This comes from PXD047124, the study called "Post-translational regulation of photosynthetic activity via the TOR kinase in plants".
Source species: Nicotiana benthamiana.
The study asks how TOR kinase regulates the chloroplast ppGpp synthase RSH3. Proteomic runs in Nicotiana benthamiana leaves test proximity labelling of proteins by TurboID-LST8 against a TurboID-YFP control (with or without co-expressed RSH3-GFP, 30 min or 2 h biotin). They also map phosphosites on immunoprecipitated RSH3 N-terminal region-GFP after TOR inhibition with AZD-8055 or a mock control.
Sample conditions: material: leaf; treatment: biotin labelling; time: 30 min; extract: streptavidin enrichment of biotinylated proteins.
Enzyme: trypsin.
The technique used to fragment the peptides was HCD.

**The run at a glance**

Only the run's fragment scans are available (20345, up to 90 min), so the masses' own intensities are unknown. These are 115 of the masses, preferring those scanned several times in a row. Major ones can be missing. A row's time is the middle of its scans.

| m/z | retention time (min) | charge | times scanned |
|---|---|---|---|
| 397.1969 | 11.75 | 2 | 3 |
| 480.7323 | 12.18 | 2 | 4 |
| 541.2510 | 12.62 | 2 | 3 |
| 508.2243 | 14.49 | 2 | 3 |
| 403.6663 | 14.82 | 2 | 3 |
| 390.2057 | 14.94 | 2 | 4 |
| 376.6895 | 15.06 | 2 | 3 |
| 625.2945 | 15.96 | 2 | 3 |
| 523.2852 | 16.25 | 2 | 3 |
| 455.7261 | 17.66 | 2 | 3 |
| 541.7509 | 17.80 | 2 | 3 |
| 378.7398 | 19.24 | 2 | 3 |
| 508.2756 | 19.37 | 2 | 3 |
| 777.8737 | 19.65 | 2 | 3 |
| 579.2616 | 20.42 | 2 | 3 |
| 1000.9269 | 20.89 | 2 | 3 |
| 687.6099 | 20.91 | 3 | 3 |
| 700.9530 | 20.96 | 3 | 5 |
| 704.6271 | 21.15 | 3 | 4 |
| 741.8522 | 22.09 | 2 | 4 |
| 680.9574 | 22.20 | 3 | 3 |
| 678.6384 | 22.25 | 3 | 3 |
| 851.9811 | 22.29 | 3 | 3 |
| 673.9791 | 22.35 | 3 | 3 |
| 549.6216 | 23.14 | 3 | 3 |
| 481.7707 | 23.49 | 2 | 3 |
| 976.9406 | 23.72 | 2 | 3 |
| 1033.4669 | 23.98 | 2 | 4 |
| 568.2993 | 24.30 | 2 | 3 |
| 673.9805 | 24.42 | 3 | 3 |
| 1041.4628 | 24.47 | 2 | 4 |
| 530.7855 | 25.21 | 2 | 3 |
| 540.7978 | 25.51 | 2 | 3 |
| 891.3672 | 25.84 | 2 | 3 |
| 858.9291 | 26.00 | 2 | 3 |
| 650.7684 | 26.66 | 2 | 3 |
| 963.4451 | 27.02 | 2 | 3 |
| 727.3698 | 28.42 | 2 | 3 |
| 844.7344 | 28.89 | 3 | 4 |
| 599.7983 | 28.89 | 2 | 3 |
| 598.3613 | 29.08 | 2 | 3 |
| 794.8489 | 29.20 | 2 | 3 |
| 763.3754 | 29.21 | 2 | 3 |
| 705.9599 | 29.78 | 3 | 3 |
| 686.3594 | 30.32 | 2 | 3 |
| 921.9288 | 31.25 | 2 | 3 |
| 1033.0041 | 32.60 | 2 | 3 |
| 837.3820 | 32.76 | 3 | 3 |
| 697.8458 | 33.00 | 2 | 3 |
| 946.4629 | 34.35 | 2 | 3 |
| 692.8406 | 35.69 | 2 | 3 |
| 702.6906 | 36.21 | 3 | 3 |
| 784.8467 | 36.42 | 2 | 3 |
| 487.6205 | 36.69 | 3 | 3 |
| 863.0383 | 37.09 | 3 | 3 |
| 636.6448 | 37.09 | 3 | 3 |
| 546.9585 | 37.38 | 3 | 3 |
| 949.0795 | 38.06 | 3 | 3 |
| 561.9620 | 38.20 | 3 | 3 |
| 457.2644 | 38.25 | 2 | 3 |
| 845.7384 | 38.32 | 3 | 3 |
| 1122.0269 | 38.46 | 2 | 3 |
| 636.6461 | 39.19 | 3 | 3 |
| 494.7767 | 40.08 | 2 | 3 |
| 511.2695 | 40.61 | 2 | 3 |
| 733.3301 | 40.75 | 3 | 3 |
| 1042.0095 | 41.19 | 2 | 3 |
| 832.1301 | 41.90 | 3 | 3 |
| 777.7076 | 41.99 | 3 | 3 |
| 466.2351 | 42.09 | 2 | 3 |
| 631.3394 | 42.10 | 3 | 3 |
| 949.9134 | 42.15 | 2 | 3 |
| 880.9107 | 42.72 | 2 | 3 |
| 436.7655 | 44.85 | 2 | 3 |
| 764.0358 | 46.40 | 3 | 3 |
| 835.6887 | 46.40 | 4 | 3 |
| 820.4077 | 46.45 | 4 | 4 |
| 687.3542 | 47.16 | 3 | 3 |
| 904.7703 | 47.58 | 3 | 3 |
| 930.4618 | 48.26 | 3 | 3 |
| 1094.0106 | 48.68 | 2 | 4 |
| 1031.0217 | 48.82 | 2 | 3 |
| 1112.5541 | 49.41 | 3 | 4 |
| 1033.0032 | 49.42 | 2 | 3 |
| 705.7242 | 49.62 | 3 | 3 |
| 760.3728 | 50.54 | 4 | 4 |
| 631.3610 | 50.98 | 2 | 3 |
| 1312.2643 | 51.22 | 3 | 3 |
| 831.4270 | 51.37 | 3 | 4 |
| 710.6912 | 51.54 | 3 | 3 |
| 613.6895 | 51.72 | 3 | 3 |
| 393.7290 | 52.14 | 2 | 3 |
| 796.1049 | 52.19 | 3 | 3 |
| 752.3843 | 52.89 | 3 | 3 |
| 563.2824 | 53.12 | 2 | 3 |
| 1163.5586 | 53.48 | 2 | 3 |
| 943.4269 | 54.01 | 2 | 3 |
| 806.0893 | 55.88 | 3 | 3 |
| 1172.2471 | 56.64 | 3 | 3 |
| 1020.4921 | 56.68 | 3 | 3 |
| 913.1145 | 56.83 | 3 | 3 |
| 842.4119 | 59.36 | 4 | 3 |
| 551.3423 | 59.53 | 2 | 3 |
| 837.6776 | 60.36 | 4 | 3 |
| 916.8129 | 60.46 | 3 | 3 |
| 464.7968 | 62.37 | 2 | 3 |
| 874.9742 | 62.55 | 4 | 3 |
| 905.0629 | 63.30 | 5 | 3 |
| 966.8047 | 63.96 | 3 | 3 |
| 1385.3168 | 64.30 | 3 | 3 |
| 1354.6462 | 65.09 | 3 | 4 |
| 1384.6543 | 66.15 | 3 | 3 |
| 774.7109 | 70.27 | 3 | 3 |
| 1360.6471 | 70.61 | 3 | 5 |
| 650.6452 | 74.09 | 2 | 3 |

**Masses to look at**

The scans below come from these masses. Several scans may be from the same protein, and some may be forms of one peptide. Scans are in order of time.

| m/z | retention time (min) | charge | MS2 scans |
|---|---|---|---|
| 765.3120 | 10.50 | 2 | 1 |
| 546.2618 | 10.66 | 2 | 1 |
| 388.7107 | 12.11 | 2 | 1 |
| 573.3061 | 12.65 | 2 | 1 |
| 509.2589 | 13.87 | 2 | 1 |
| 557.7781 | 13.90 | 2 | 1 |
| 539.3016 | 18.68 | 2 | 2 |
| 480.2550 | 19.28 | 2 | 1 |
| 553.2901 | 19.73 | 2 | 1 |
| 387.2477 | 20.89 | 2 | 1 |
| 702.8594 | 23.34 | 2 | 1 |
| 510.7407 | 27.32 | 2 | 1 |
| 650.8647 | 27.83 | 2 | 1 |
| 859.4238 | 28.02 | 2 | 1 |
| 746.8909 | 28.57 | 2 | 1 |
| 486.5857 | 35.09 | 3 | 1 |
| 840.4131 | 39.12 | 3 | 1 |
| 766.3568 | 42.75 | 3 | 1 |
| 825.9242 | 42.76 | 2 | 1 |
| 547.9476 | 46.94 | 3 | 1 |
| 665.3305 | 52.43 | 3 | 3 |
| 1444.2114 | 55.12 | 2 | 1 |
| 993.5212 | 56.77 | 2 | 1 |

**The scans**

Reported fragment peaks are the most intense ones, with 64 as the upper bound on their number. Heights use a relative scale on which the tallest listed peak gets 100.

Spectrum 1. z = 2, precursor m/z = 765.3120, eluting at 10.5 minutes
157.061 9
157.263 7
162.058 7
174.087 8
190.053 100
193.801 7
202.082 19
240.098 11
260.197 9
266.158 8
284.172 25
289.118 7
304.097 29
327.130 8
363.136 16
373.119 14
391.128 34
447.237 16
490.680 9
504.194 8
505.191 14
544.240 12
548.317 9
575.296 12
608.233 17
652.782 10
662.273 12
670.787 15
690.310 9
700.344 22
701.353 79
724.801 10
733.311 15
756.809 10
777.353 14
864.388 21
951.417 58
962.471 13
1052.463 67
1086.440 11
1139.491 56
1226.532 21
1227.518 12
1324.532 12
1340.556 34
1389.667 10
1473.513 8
Peak labels:
y2 +HK 284.172
y3 +Y 447.237
y4 +Q 575.296
y5 +D 690.310
y6 +S 777.353
y7 +S 864.388
y8 +S 951.417
y9 +T 1052.463
y10 +S 1139.491
y11 +S 1226.532
y12 +N 1340.556
y12 2+ 670.787
b1 +[+42.0106]-M[+15.9949] 190.053
b2 +N 304.097
b3 +S 391.128
y12-NH3 2+ 662.273
b2-CH4SO 240.098
b3-CH4SO 327.130
b3-H2O 373.119
a1 162.058
a3 363.136
parent-CH4SO 2+ 733.311
parent-NH3 2+ 756.809
int. NS-CO 174.087
int. NS 202.082
Putative peptide: [+42.0106]-M[+15.9949]NSSTSSSDQYHK (confidence 0.99)
Protein: Protein PLANT CADMIUM RESISTANCE 2-like (LOC104214804, A0A1U7VKF1, Nicotiana sylvestris)

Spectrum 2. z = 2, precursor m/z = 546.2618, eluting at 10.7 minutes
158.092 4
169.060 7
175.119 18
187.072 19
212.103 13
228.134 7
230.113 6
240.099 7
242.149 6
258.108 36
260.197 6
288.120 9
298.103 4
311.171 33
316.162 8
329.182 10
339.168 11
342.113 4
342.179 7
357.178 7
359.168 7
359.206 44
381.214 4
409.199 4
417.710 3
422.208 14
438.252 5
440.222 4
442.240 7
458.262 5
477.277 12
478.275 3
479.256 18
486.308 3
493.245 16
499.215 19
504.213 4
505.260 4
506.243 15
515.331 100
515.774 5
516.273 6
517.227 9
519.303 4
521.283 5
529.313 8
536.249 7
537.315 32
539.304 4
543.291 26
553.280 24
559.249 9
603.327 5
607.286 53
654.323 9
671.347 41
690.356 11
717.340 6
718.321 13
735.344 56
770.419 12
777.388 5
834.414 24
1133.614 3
Peak labels:
y1 +R 175.119
y3 +PS 359.206
y4 +M[+15.9949] 506.243
y5 +T 607.286
y6 +Q 735.344
y7 +V 834.414
y7 2+ 417.710
b2 +EG 187.072
b3 +A 258.108
b4 +V 357.178
y1-NH3 158.092
y3-NH3 342.179
y4-CH4SO 442.240
y5-CH4SO 543.291
y6-CH4SO 671.347
y6-H2O 717.340
y6-NH3 718.321
y6-H2O 2+ 359.168
y7-CH4SO 770.419
y7-NH3 2+ 409.199
b2-H2O 169.060
b3-H2O 240.099
b4-H2O 339.168
a3 230.113
a4 329.182
int. GAV 228.134
Putative peptide: EGAVQTM[+15.9949]PSR (confidence 0.99)
Protein: Uncharacterized protein LOC104235495 (LOC104235495, A0A1U7XM61, Nicotiana sylvestris)

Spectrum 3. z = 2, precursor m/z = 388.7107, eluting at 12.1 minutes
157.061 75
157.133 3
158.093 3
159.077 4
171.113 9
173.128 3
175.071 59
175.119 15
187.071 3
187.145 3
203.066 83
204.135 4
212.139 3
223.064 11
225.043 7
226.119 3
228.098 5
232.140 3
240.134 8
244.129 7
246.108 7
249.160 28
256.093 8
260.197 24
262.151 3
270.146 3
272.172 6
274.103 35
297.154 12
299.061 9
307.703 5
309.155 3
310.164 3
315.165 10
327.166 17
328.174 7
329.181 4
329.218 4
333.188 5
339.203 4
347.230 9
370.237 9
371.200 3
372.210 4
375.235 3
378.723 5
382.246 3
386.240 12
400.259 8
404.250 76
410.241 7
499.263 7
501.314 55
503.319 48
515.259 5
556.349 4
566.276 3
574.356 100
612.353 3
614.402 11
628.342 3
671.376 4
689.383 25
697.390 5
Peak labels:
y2 +IK 260.197
y3 +S 347.230
y4 +G 404.250
y5 +V 503.319
y6 +A 574.356
y7 +D 689.383
b2 +SD 203.066
b3 +A 274.103
y3-H2O 329.218
y4-H2O 386.240
y6-H2O 556.349
y7-H2O 671.376
b3-H2O 256.093
a2 175.071
a3 246.108
int. DA-CO 159.077
int. AV 171.113
int. DA 187.071
int. VGS-H2O 226.119
int. VGS 244.129
int. AVGS 315.165
Putative peptide: SDAVGSIK (confidence 0.99)
Protein: CCT-theta (LOC104241930, A0A1U7XZX0, Nicotiana sylvestris)

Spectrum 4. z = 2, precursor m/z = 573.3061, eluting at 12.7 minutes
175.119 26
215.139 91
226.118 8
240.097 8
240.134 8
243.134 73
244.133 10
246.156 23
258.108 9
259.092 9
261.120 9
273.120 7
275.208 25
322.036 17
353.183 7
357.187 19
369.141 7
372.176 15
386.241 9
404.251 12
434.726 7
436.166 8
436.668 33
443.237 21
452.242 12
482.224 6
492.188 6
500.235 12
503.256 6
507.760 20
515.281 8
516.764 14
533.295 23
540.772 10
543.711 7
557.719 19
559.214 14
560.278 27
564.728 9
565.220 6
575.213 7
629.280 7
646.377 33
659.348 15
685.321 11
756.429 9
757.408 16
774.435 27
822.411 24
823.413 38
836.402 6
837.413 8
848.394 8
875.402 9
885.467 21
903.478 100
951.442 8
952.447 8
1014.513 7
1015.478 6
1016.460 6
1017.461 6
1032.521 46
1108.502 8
Peak labels:
y2 +KK 275.208
y3 +E 404.251
y4 +E 533.295
y5 +L 646.377
y6 +Q 774.435
y7 +E 903.478
y7 2+ 452.242
y8 +E 1032.521
y8 2+ 516.764
b2 +LE 243.134
b3 +E 372.176
b4 +Q 500.235
y3-H2O 386.241
y4-H2O 515.281
y6-H2O 756.429
y6-NH3 757.408
y7-H2O 885.467
y7-H2O 2+ 443.237
y8-H2O 1014.513
y8-H2O 2+ 507.760
b4-H2O 482.224
a2 215.139
int. EQ-H2O 240.097
int. EQ 258.108
int. EE 259.092
Putative peptide: LEEQLEEKK (confidence 0.99)
Protein: Remorin (LOC107810092, A0A076L1Z5, Nicotiana tabacum)

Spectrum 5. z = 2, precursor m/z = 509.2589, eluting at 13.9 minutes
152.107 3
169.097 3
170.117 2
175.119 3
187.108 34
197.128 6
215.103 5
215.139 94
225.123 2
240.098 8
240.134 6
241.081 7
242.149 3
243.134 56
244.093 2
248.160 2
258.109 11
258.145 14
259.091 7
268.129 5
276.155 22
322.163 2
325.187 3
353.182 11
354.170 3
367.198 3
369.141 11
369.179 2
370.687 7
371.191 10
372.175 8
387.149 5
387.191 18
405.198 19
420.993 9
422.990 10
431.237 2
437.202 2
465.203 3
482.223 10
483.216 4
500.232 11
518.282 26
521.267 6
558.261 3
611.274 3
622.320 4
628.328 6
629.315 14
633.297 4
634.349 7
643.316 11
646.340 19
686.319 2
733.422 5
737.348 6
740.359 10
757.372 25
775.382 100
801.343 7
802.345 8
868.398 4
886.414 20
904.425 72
Relative to scan 4, this peptide measures about 128.09 Da lighter. The peaks in common include that scan's b2, b3 and b4. Shifted by that mass: that scan's y3 to 276.155 (y2 here), y4 to 405.198 (y3 here), y5 to 518.282 (y4 here), y6 to 646.340 (y5 here), y7 to 775.382 (y6 here).
Peak labels:
y2 +EK 276.155
y3 +E 405.198
y4 +L 518.282
y5 +Q 646.340
y6 +E 775.382
y7 +E 904.425
b2 +LE 243.134
b3 +E 372.175
b4 +Q 500.232
y2-H2O 258.145
y3-H2O 387.191
y5-H2O 628.328
y5-NH3 629.315
y6-H2O 757.372
y7-H2O 886.414
b2-H2O 225.123
b3-H2O 354.170
b4-H2O 482.223
a2 215.139
int. EQ-H2O 240.098
int. EE-H2O 241.081
int. QL 242.149
int. EQ 258.109
int. EE 259.091
int. EQL-H2O 353.182
int. EEQ-H2O 369.141
int. EQL 371.191
int. EEQ 387.149
Putative peptide: LEEQLEEK (confidence 0.99)
Protein: Remorin (LOC107810092, A0A076L1Z5, Nicotiana tabacum)

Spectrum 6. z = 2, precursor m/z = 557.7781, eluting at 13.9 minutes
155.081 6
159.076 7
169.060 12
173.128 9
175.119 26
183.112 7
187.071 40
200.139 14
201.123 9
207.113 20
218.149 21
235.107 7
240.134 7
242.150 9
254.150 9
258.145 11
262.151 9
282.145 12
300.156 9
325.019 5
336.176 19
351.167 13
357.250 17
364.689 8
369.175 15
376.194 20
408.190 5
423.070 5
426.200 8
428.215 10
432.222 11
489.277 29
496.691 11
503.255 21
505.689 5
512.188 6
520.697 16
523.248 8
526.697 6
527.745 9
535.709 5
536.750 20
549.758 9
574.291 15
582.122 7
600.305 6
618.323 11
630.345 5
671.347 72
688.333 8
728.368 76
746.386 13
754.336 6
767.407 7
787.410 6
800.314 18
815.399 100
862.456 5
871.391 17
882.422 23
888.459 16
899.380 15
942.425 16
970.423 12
Peak labels:
y1 +R 175.119
y3 +QE 432.222
y4 +A 503.255
y5 +A 574.291
y6 +P 671.347
y6 2+ 336.176
y7 +G 728.368
y7 2+ 364.689
y8 +S 815.399
b2 +EG 187.071
b3 +L 300.156
b2-H2O 169.060
b3-H2O 282.145
b4-H2O 369.175
b5-H2O 426.200
b6-H2O 523.248
a2 159.076
int. GP 155.081
int. LS-CO 173.128
int. LS-H2O 183.112
int. LS 201.123
int. PAA 240.134
int. GLS 258.145
Putative peptide: EGLSGPAAQER (confidence 0.99)
Protein: Plasma membrane ATPase 2 (LOC107765797, A0AC58TS03, Nicotiana tabacum)

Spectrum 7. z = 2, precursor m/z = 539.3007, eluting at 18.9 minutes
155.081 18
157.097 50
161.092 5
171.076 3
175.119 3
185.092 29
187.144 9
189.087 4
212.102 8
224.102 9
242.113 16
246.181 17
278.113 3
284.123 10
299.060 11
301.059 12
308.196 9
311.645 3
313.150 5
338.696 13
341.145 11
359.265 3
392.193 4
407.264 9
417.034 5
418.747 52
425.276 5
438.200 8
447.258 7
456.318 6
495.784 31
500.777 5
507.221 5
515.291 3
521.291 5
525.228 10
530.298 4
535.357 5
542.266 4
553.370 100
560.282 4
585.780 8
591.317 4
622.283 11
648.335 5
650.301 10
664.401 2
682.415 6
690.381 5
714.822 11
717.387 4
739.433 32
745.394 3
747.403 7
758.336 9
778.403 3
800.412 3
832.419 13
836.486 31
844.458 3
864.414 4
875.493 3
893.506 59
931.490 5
Peak labels:
y2 +VK 246.181
y3 +L 359.265
y4 +P 456.318
y5 +P 553.370
y6 +E 682.415
y7 +G 739.433
y8 +P 836.486
y8 2+ 418.747
y9 +G 893.506
y9 2+ 447.258
y10 2+ +P 495.784
b2 +SP 185.092
b3 +G 242.113
b6 +PGE 525.228
b7 +P 622.283
b9 +PL 832.419
b10 +V 931.490
y6-H2O 664.401
y9-H2O 875.493
b3-H2O 224.102
b6-H2O 507.221
a2 157.097
parent-H2O 2+ 530.298
int. PG 155.081
int. GPG 212.102
int. PGE 284.123
int. PPL 308.196
int. GPGE 341.145
int. PPLV 407.264
int. PGPGE 438.200
int. PGEPPL 591.317
Putative peptide: SPGPGEPPLVK (confidence 0.75)

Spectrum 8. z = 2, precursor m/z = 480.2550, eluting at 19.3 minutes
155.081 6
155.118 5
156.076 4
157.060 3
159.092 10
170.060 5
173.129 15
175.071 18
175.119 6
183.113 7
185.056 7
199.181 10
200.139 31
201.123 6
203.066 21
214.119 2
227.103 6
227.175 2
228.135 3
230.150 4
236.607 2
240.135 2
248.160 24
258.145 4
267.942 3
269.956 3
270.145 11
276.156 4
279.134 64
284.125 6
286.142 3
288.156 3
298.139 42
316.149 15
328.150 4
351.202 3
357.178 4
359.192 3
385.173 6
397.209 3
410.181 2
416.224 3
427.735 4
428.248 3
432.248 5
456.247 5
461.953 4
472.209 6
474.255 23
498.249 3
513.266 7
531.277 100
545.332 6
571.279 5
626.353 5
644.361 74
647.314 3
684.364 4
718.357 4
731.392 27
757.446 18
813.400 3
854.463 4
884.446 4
Peak labels:
y2 +TK 248.160
y4 +PE 474.255
y5 +G 531.277
y6 +L 644.361
y7 +L 757.446
b2 +DS 203.066
b3 +L 316.149
b8 813.400
y2-H2O 230.150
y3-H2O 359.192
y4-H2O 456.247
y5-H2O 513.266
y6-H2O 626.353
b2-H2O 185.056
b3-H2O 298.139
a2 175.071
a3 288.156
int. GP 155.081
int. SL-CO 173.129
int. SL-H2O 183.113
int. LL-CO 199.181
int. SL 201.123
int. PE 227.103
int. LL 227.175
int. GPE 284.125
int. PET 328.150
int. GPET 385.173
int. LGPE 397.209
Putative peptide: DSLLGPETK (confidence 0.99)
Protein: a variant or close relative of Syntaxin-51-like isoform X1 (LOC104216719, A0A1U7VJM8, Nicotiana sylvestris)

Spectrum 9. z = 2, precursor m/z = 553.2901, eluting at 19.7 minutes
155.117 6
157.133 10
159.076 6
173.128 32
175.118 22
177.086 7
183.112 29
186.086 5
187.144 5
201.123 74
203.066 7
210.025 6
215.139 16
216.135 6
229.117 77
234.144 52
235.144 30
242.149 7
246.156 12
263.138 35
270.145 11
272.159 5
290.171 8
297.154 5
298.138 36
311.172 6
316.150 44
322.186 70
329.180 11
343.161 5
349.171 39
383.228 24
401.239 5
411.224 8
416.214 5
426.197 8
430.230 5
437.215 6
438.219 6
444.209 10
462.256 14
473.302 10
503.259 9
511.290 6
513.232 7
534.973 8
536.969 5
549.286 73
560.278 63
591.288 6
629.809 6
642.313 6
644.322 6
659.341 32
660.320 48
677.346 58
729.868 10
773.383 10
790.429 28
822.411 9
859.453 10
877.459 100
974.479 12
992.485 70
Peak labels:
y2 +SK 234.144
y3 +D 349.171
y4 +I 462.256
y5 +S 549.286
y6 +Q 677.346
y7 +L 790.429
y8 +S 877.459
y9 +D 992.485
b2 +LD 229.117
b3 +S 316.150
b6 +LQS 644.322
y2-H2O 216.135
y6-H2O 659.341
y6-NH3 660.320
y8-H2O 859.453
y8-H2O 2+ 430.230
y9-H2O 974.479
b3-H2O 298.138
b4-H2O 411.224
a2 201.123
int. DS 203.066
int. LQ 242.149
int. SLQ-H2O 311.172
int. SLQ 329.180
int. SLQS 416.214
int. DSLQ 444.209
Putative peptide: LDSLQSIDSK (confidence 0.99)
Protein: Syntaxin-51-like isoform X1 (LOC104216719, A0A1U7VJM8, Nicotiana sylvestris)

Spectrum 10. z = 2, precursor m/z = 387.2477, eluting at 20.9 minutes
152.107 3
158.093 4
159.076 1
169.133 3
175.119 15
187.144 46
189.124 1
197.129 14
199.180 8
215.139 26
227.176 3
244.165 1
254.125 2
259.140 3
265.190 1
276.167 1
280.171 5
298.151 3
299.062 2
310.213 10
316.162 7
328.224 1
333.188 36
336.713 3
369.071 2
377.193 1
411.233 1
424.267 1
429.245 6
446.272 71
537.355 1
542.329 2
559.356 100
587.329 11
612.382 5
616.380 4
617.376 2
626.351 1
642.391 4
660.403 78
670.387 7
Peak labels:
y1 +R 175.119
y2 +T 276.167
y3 +G 333.188
y4 +L 446.272
y5 +I 559.356
y6 +T 660.403
b2 +IT 215.139
b3 +I 328.224
y1-NH3 158.093
y2-NH3 259.140
y3-NH3 316.162
y4-NH3 429.245
y5-NH3 542.329
y6-H2O 642.391
b2-H2O 197.129
b3-H2O 310.213
a2 187.144
int. GT 159.076
int. IL-CO 199.180
int. IL 227.176
Putative peptide: ITILGTR (confidence 0.99)
Protein: Syntaxin-51-like isoform X1 (LOC104216719, A0A1U7VJM8, Nicotiana sylvestris)

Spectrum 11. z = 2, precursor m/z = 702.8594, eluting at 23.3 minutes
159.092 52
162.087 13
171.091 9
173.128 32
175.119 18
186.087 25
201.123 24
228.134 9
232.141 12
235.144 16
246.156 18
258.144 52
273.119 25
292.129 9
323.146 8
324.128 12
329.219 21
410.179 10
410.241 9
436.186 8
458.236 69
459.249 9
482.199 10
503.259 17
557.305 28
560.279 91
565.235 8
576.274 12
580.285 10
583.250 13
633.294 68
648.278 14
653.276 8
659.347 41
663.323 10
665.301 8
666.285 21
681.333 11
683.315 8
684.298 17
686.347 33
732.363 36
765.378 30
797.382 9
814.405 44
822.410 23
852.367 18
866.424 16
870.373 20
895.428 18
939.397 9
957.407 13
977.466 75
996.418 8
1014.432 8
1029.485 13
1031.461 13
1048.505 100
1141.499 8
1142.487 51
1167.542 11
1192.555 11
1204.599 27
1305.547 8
Peak labels:
y1 +R 175.119
y2 +G 232.141
y4 +PE 458.236
y5 +V 557.305
y6 +E 686.347
y7 +Q 814.405
y8 +Y 977.466
y9 +A 1048.505
y11 +GV 1204.599
y12 2+ +L 659.347
b2 +SL 201.123
b3 +G 258.144
y7-NH3 797.382
b5-H2O 410.241
a2 173.128
int. GVA 228.134
int. YQ 292.129
Putative peptide: SLGVAYQEVPEGR (confidence 0.99)
Protein: Plasma membrane ATPase 2 (LOC107765797, A0AC58TS03, Nicotiana tabacum)
Likely co-fragmented peptide: LTYYTPEYQTK, charge 2, m/z 703.85; its peaks: y6 765.378, y7 866.424, y8 1029.485, y9 1192.555

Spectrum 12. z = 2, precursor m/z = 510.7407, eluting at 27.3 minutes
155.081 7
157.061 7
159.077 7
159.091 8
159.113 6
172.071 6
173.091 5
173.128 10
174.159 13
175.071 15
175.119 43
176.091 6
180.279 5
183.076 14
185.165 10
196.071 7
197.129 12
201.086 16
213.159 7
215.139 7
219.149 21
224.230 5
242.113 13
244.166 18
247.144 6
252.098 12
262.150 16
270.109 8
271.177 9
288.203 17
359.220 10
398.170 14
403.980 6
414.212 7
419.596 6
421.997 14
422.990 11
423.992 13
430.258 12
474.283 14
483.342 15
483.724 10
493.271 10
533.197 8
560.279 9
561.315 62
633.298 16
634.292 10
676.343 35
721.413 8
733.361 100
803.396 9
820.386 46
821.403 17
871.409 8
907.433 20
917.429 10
Peak labels:
y1 +R 175.119
y2 +I 288.203
y3 +W 474.283
y4 +S 561.315
y5 +D 676.343
y6 +G 733.361
y7 +S 820.386
y8 +S 907.433
b2 +[+42.0106]-AS 201.086
y2-NH3 271.177
b2-H2O 183.076
b3-H2O 270.109
a2 173.091
int. SS-H2O 157.061
int. SS 175.071
immonium W 159.091
Putative peptide: [+42.0106]-ASSGDSWIR (confidence 0.99)
Protein: Syntaxin-51-like isoform X1 (LOC104216719, A0A1U7VJM8, Nicotiana sylvestris)

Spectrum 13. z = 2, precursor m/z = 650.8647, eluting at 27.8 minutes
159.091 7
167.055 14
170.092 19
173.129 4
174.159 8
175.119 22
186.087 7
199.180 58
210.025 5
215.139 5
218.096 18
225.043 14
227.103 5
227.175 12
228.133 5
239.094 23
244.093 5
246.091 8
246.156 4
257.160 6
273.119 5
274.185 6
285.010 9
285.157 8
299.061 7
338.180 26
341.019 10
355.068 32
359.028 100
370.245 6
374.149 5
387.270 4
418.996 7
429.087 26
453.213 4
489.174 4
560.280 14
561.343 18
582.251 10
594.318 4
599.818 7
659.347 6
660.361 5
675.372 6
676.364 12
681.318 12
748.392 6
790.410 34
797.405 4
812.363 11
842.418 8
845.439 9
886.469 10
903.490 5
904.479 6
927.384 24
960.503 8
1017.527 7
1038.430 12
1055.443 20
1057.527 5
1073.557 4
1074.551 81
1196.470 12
Peak labels:
y1 +R 175.119
y2 +V 274.185
y3 +I 387.270
y5 +SS 561.343
y6 +N[+0.9840] 676.364
y7 +N 790.410
y8 +L 903.490
y9 +G 960.503
y10 +G 1017.527
y11 +G 1074.551
y12 2+ +L 594.318
b2 +LL 227.175
y2-NH3 257.160
y3-NH3 370.245
y6-NH3 659.347
y8-NH3 886.469
y11-NH3 1057.527
a2 199.180
int. LGG 228.133
int. GLN 285.157
Putative peptide: LLGGGLNN[+0.9840]SSIVR (confidence 0.80) or LLGGGLN[+0.9840]NSSIVR (confidence 0.20)
Protein: CCT-theta (LOC104241930, A0A1U7XZX0, Nicotiana sylvestris)

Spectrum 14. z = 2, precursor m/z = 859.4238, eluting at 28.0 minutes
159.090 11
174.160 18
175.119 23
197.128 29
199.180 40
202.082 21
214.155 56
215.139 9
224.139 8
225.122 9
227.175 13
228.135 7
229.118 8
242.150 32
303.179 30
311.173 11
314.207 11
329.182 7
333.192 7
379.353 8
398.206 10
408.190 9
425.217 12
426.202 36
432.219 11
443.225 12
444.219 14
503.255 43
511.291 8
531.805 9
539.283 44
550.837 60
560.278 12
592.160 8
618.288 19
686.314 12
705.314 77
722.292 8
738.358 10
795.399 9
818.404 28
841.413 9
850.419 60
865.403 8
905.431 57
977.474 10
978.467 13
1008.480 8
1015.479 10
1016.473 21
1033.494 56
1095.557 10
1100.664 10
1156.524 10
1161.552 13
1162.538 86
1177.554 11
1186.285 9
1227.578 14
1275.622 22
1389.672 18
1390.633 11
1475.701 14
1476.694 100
Peak labels:
y1 +R 175.119
y2 +Q 303.179
y3 +E 432.219
y4 +A 503.255
y5 +D 618.288
y6 +S 705.314
y7 +I 818.404
y8 +S 905.431
y9 +Q 1033.494
y10 +Q[+0.9840] 1162.538
y11 +L 1275.622
y12 +N 1389.672
y13 +S 1476.694
y14 2+ +I 795.399
b2 +QI 242.150
b3 +S 329.182
b4 +N 443.225
y8-H2O 2+ 444.219
y9-H2O 1015.479
y9-NH3 1016.473
b2-H2O 224.139
b2-NH3 225.122
b3-H2O 311.173
b4-H2O 425.217
b4-NH3 426.202
b5-NH3 539.283
a2 214.155
parent-H2O 2+ 850.419
int. SN 202.082
int. NL 228.135
Putative peptide: QISNLQ[+0.9840]QSISDAEQR (confidence 0.98)
Protein: Keratin, type II cytoskeletal 1 (KRT1, P04264, Homo sapiens) (or a close relative), a common contaminant

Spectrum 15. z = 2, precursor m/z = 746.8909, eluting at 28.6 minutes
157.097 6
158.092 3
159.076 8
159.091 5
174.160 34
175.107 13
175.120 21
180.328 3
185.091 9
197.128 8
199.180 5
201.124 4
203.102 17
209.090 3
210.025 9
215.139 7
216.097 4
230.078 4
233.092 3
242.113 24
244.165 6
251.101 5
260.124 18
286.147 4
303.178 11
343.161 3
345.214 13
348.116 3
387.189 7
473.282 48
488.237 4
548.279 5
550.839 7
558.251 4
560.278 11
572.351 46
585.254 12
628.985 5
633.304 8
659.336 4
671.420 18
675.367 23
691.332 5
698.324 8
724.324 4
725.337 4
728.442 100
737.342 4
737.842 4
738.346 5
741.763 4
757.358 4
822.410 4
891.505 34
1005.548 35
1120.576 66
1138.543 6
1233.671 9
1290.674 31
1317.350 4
Peak labels:
y1 +R 175.120
y2 +Q 303.178
y4 +GL 473.282
y5 +V 572.351
y6 +V 671.420
y7 +G 728.442
y8 +Y 891.505
y9 +N 1005.548
y10 +D 1120.576
y11 +L 1233.671
y12 +G 1290.674
b2 +TT 203.102
b3 +G 260.124
b5 +LD 488.237
y1-NH3 158.092
b2-H2O 185.091
b3-H2O 242.113
b6-NH3 585.254
a2 175.107
int. GV 157.097
int. TG 159.076
int. DN 230.078
int. LDN 343.161
int. TGLD 387.189
Putative peptide: TTGLDNYGVVGLQR (confidence 0.99)
Protein: Syntaxin-51-like isoform X1 (LOC104216719, A0A1U7VJM8, Nicotiana sylvestris)

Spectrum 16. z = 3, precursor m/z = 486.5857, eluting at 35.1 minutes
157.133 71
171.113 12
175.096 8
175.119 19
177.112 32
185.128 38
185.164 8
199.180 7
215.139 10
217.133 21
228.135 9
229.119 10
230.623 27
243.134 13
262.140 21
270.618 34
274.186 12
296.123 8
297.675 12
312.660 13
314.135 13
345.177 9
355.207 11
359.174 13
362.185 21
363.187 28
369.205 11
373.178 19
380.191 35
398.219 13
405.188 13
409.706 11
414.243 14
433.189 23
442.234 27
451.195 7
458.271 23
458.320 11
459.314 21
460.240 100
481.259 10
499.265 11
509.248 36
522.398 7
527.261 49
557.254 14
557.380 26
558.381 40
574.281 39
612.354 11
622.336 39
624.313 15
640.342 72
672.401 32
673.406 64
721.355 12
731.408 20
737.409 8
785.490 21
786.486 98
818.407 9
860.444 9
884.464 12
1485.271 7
Peak labels:
y2 +DK 262.140
y3 +T 363.187
y4 +P 460.240
y4 2+ 230.623
y5 +N 574.281
y6 +F 721.355
y7 +P 818.407
y7 2+ 409.706
b2 +EI 243.134
b3 +H 380.191
b4 +F 527.261
b5 +L 640.342
b6 +P 737.409
b6 2+ 369.205
b7 +F 884.464
y3-H2O 345.177
y4-H2O 442.234
y5-NH3 557.254
b3-H2O 362.185
b4-H2O 509.248
b5-H2O 622.336
a2 215.139
a4 499.265
a5 612.354
int. PTD-H2O 296.123
int. PTD 314.135
int. PFN 359.174
int. IHF 398.219
Putative peptide: EIHFLPFNPTDK (confidence 0.99)
Protein: Plasma membrane ATPase 2 (LOC107765797, A0AC58TS03, Nicotiana tabacum)

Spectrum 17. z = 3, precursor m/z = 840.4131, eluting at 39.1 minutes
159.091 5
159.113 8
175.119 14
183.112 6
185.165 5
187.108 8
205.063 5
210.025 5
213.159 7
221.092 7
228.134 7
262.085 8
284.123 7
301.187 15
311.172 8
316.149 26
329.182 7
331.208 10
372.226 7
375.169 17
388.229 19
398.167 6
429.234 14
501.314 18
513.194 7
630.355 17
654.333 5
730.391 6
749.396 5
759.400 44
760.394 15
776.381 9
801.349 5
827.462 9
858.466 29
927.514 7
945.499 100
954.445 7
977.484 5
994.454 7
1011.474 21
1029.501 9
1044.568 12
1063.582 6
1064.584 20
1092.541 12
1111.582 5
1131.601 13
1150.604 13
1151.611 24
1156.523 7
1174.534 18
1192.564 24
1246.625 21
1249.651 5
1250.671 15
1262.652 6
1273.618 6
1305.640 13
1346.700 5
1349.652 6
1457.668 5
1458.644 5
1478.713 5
Peak labels:
y1 +R 175.119
y3 +GV 331.208
y4 +G 388.229
y5 +I 501.314
y6 +E 630.355
y7 +E 759.400
y8 +V 858.466
y9 +S 945.499
y10 +V 1044.568
y11 +S 1131.601
y12 +D 1246.625
b3 +LSQ 329.182
b9 954.445
b10 +G 1011.474
b11 +Y 1174.534
b2-H2O 183.112
b3-H2O 311.172
b10-NH3 994.454
b11-H2O 1156.523
b14-NH3 1458.644
a3 301.187
int. SV-CO 159.113
int. SV 187.108
int. GY 221.092
int. IGG 228.134
int. SVE 316.149
int. PNAD 398.167
int. PNADD 513.194
Putative peptide: LSQPNADDLGYVDSVSVEEIGGVR (confidence 0.99)
Protein: CCT-theta (LOC104241930, A0A1U7XZX0, Nicotiana sylvestris)

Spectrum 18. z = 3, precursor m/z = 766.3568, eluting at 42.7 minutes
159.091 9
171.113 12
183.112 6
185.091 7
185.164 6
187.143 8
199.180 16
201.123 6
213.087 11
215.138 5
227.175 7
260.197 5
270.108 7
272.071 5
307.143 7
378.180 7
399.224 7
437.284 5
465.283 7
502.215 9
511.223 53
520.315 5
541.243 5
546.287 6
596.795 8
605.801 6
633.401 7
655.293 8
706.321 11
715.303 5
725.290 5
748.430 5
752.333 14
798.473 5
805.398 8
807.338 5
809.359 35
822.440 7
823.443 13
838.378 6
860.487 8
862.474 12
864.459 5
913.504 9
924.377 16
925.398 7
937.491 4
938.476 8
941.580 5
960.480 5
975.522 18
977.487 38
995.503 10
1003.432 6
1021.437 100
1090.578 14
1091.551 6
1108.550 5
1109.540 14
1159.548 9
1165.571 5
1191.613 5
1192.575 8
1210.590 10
Peak labels:
y2 +C[+57.0215]K 307.143
y3 +A 378.180
y4 +Y 541.243
y7 +PGG 752.333
y8 +G 809.359
y10 +PD 1021.437
y10 2+ 511.223
b2 +AV 171.113
b4 +LD 399.224
b5 +F 546.287
b6 +C[+57.0215] 706.321
y10-H2O 1003.432
y10-H2O 2+ 502.215
b11-H2O 1159.548
int. LS-H2O 183.112
int. PD-CO 185.091
int. LS 201.123
int. PD 213.087
int. PDG 270.108
Putative peptide: AVLDFC[+57.0215]VGDLSVPDGPGGYAC[+57.0215]K (confidence 0.99)
Protein: Germin-like protein (LOC104233238, A0A1U7WYB1, Nicotiana sylvestris)

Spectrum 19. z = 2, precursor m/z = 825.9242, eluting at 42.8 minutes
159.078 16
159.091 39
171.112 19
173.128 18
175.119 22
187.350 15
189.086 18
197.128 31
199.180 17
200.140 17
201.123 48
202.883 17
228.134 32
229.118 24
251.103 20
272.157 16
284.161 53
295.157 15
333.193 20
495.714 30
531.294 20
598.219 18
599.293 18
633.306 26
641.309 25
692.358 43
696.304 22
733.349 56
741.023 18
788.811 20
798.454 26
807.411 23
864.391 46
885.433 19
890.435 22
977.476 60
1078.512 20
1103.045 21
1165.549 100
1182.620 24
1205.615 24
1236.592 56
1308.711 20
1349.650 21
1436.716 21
Peak labels:
y1 +R 175.119
y4 +LQD 531.294
y6 +SD 733.349
y7 +M 864.391
y8 +L 977.476
y9 +T 1078.512
y10 +S 1165.549
y11 +A 1236.592
y12 +L 1349.650
y13 +S 1436.716
b2-H2O 197.128
b3-H2O 284.161
int. AS 159.078
int. SL-CO 173.128
int. TS 189.086
int. SL 201.123
int. DL 229.118
Putative peptide: LTSLASTLMSDLQDR (confidence 0.99)
Protein: Probable ADP-ribosylation factor GTPase-activating protein AGD8 (LOC104248587, A0A1U7YGD3, Nicotiana sylvestris)

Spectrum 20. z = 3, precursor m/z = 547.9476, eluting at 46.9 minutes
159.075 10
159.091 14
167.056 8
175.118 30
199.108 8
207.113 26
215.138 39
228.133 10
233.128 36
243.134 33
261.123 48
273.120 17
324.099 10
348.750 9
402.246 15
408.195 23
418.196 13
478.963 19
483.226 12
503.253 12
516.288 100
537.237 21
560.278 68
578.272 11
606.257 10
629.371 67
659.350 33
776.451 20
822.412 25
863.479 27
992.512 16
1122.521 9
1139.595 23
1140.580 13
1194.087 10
Peak labels:
y1 +R 175.118
y3 +NL 402.246
y4 +N 516.288
y5 +I 629.371
y6 +F 776.451
y7 +S 863.479
y8 +E 992.512
y9 +F 1139.595
b2 +LE 243.134
b4 +PY 503.253
a2 215.138
int. IN 228.133
int. PY-CO 233.128
int. PY 261.123
int. PYF 408.195
int. EPYF 537.237
Putative peptide: LEPYFESFINNLR (confidence 0.99)
Protein: Keratin, type II cytoskeletal 1 (KRT1, P04264, Homo sapiens) (or a close relative), a common contaminant

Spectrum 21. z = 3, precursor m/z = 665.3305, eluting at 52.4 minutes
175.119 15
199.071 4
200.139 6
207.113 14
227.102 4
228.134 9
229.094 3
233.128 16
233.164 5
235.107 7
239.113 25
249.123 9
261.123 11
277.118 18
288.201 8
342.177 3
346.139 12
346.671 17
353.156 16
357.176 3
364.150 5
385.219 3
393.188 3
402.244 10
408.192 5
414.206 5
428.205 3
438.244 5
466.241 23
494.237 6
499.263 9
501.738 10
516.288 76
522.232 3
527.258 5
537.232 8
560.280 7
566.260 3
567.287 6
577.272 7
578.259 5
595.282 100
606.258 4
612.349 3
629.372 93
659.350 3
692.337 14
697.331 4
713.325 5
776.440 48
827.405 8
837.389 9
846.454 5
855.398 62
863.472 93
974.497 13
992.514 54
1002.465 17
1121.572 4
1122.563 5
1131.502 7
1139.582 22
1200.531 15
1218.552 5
Compared with scan 20, the neutral mass is about 352.15 Da heavier. The peaks in common include that scan's y1, y3, y4, y5, y6, y7, y8 and y9. Shifted by that mass: scan 20's b2 to 595.282 (b5 here), b4 to 855.398 (b7 here).
Peak labels:
y1 +R 175.119
y2 +L 288.201
y3 +N 402.244
y4 +N 516.288
y5 +I 629.372
y6 +F 776.440
y7 +S 863.472
y8 +E 992.514
y9 +F 1139.582
b2 +TH 239.113
b3 +N 353.156
b4 +L 466.241
b5 +E 595.282
b6 +P 692.337
b6 2+ 346.671
b7 +Y 855.398
b7 2+ 428.205
b8 +F 1002.465
b8 2+ 501.738
b9 +E 1131.502
b9 2+ 566.260
y3-NH3 385.219
y4-NH3 499.263
y5-NH3 612.349
y8-H2O 974.497
y9-H2O 1121.572
y9-NH3 1122.563
b5-H2O 577.272
b5-NH3 578.259
b7-H2O 837.389
b10-H2O 1200.531
a4 438.244
a5 567.287
a7 827.405
int. NL-CO 200.139
int. SF-CO 207.113
int. EP 227.102
int. NL 228.134
int. NN 229.094
int. PY-CO 233.128
int. SF 235.107
int. FE-CO 249.123
int. PY 261.123
int. FE 277.118
int. INN 342.177
int. FES-H2O 346.139
int. NLE 357.176
int. FES 364.150
int. PYF 408.192
int. HNLE 494.237
int. EPYF 537.232
Putative peptide: THNLEPYFESFINNLR (confidence 0.99)
Protein: Keratin, type II cytoskeletal 1 (KRT1, P04264, Homo sapiens) (or a close relative), a common contaminant

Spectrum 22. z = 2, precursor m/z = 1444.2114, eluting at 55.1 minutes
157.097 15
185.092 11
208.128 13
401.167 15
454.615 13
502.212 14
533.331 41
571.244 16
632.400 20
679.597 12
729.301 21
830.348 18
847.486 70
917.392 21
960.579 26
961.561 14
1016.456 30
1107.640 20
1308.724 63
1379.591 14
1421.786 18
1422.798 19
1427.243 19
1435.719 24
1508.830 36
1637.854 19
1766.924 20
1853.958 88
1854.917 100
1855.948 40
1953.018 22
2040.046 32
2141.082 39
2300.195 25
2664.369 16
Peak labels:
y5 533.331
y6 +V 632.400
y8 +SQ 847.486
y9 +I 960.579
y10 +F 1107.640
y12 +SN 1308.724
y13 +I 1421.786
y14 +S 1508.830
y15 +E 1637.854
y16 +E 1766.924
y17 +S 1853.958
y18 +V 1953.018
y19 +S 2040.046
y20 +T 2141.082
b2 +SP 185.092
b4 +SE 401.167
b5 +T 502.212
b14 1379.591
b6-H2O 571.244
b8-H2O 729.301
b9-H2O 830.348
b10-H2O 917.392
b11-H2O 1016.456
a2 157.097
parent-NH3 2+ 1435.719
y13 isotope 1422.798
Putative peptide: SPSETSSATSVSEESISNFISQVSSLVK (confidence 0.75)

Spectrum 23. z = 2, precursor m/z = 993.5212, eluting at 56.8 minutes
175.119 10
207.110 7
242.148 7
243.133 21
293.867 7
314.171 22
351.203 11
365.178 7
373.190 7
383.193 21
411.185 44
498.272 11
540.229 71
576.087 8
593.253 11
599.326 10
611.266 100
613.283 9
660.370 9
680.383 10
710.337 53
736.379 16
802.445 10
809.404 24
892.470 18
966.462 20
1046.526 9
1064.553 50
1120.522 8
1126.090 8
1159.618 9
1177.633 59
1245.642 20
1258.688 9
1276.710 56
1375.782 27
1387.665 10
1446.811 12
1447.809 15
Peak labels:
y3 +FGK 351.203
y4 +F 498.272
y5 +T 599.326
y6 +H 736.379
y8 +GV 892.470
y10 +AT 1064.553
y11 +I 1177.633
y12 +V 1276.710
y13 +V 1375.782
y14 +A 1446.811
b4 411.185
b5 +E 540.229
b6 +A 611.266
b7 +V 710.337
b8 +V 809.404
y11-H2O 1159.618
y12-H2O 1258.688
b6-H2O 593.253
a4 383.193
int. EI 243.133
int. IEA 314.171
y14 isotope 1447.809
Putative peptide: [-17.0265]-QGEIEAVVIATGVHTFFGK (confidence 0.50) or [-17.0265]-QGELEAVVIATGVHTFFGK (confidence 0.50)
Protein: Plasma membrane ATPase 2 (LOC107765797, A0AC58TS03, Nicotiana tabacum)

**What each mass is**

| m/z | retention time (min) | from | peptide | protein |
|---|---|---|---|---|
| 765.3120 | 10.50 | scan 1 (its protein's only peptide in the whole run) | [+42.0106]-M[+15.9949]NSSTSSSDQYHK | Protein PLANT CADMIUM RESISTANCE 2-like (A0A1U7VKF1) (rests on one peptide) |
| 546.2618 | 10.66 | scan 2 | EGAVQTM[+15.9949]PSR | Uncharacterized protein LOC104235495 (A0A1U7XM61) |
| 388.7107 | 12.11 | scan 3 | SDAVGSIK | CCT-theta (A0A1U7XZX0) |
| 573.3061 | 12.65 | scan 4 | LEEQLEEKK | Remorin (A0A076L1Z5) |
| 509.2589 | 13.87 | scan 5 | LEEQLEEK | Remorin (A0A076L1Z5) |
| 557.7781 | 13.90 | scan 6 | EGLSGPAAQER | Plasma membrane ATPase 2 (A0AC58TS03) |
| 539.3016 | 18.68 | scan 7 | SPGPGEPPLVK (uncertain) | - |
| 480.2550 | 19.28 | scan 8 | DSLLGPETK | a variant or close relative of Syntaxin-51-like isoform X1 (A0A1U7VJM8) |
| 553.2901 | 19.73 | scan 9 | LDSLQSIDSK | Syntaxin-51-like isoform X1 (A0A1U7VJM8) |
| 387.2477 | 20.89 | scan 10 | ITILGTR | Syntaxin-51-like isoform X1 (A0A1U7VJM8) |
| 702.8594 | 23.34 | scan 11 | SLGVAYQEVPEGR | Plasma membrane ATPase 2 (A0AC58TS03) |
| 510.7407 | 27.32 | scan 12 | [+42.0106]-ASSGDSWIR | Syntaxin-51-like isoform X1 (A0A1U7VJM8) |
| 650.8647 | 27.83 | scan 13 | LLGGGLNN[+0.9840]SSIVR (site uncertain) | CCT-theta (A0A1U7XZX0) |
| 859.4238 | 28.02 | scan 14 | QISNLQ[+0.9840]QSISDAEQR | KRT1 of Homo sapiens (or a close relative), a contaminant |
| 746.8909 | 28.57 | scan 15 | TTGLDNYGVVGLQR | Syntaxin-51-like isoform X1 (A0A1U7VJM8) |
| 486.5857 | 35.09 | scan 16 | EIHFLPFNPTDK | Plasma membrane ATPase 2 (A0AC58TS03) |
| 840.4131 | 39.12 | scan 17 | LSQPNADDLGYVDSVSVEEIGGVR | CCT-theta (A0A1U7XZX0) |
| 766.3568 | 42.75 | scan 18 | AVLDFC[+57.0215]VGDLSVPDGPGGYAC[+57.0215]K | Germin-like protein (A0A1U7WYB1) |
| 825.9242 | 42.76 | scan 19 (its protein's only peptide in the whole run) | LTSLASTLMSDLQDR | Probable ADP-ribosylation factor GTPase-activating protein AGD8 (A0A1U7YGD3) (rests on one peptide) |
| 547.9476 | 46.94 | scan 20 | LEPYFESFINNLR | KRT1 of Homo sapiens (or a close relative), a contaminant |
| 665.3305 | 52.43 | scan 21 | THNLEPYFESFINNLR | KRT1 of Homo sapiens (or a close relative), a contaminant |
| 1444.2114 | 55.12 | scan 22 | SPSETSSATSVSEESISNFISQVSSLVK (uncertain) | - |
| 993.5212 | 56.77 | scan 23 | [-17.0265]-QGEIEAVVIATGVHTFFGK (I or L uncertain) | Plasma membrane ATPase 2 (A0AC58TS03) |

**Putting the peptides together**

- Scans 3, 13 and 17: 3 peptides of CCT-theta (LOC104241930, A0A1U7XZX0, Nicotiana sylvestris). These scans cover residues 205-217, 223-230 and 334-357 of its 541 residues.
- Scans 4 and 5: 2 peptides of Remorin (LOC107810092, A0A076L1Z5, Nicotiana tabacum). These scans cover residues 107-115 of its 174 residues.
- Scans 6, 11, 16 and 23: 4 peptides of Plasma membrane ATPase 2 (LOC107765797, A0AC58TS03, Nicotiana tabacum). These scans cover residues 35-45, 208-226, 398-409 and 461-473 of its 956 residues.
- Scans 8, 9, 10, 12 and 15: 5 peptides of Syntaxin-51-like isoform X1 (LOC104216719, A0A1U7VJM8, Nicotiana sylvestris) or of its close relatives.
- Scans 14, 20 and 21: 3 peptides of Keratin, type II cytoskeletal 1 (KRT1, P04264, Homo sapiens), a common contaminant. These scans cover residues 224-239 and 418-432 of its 644 residues.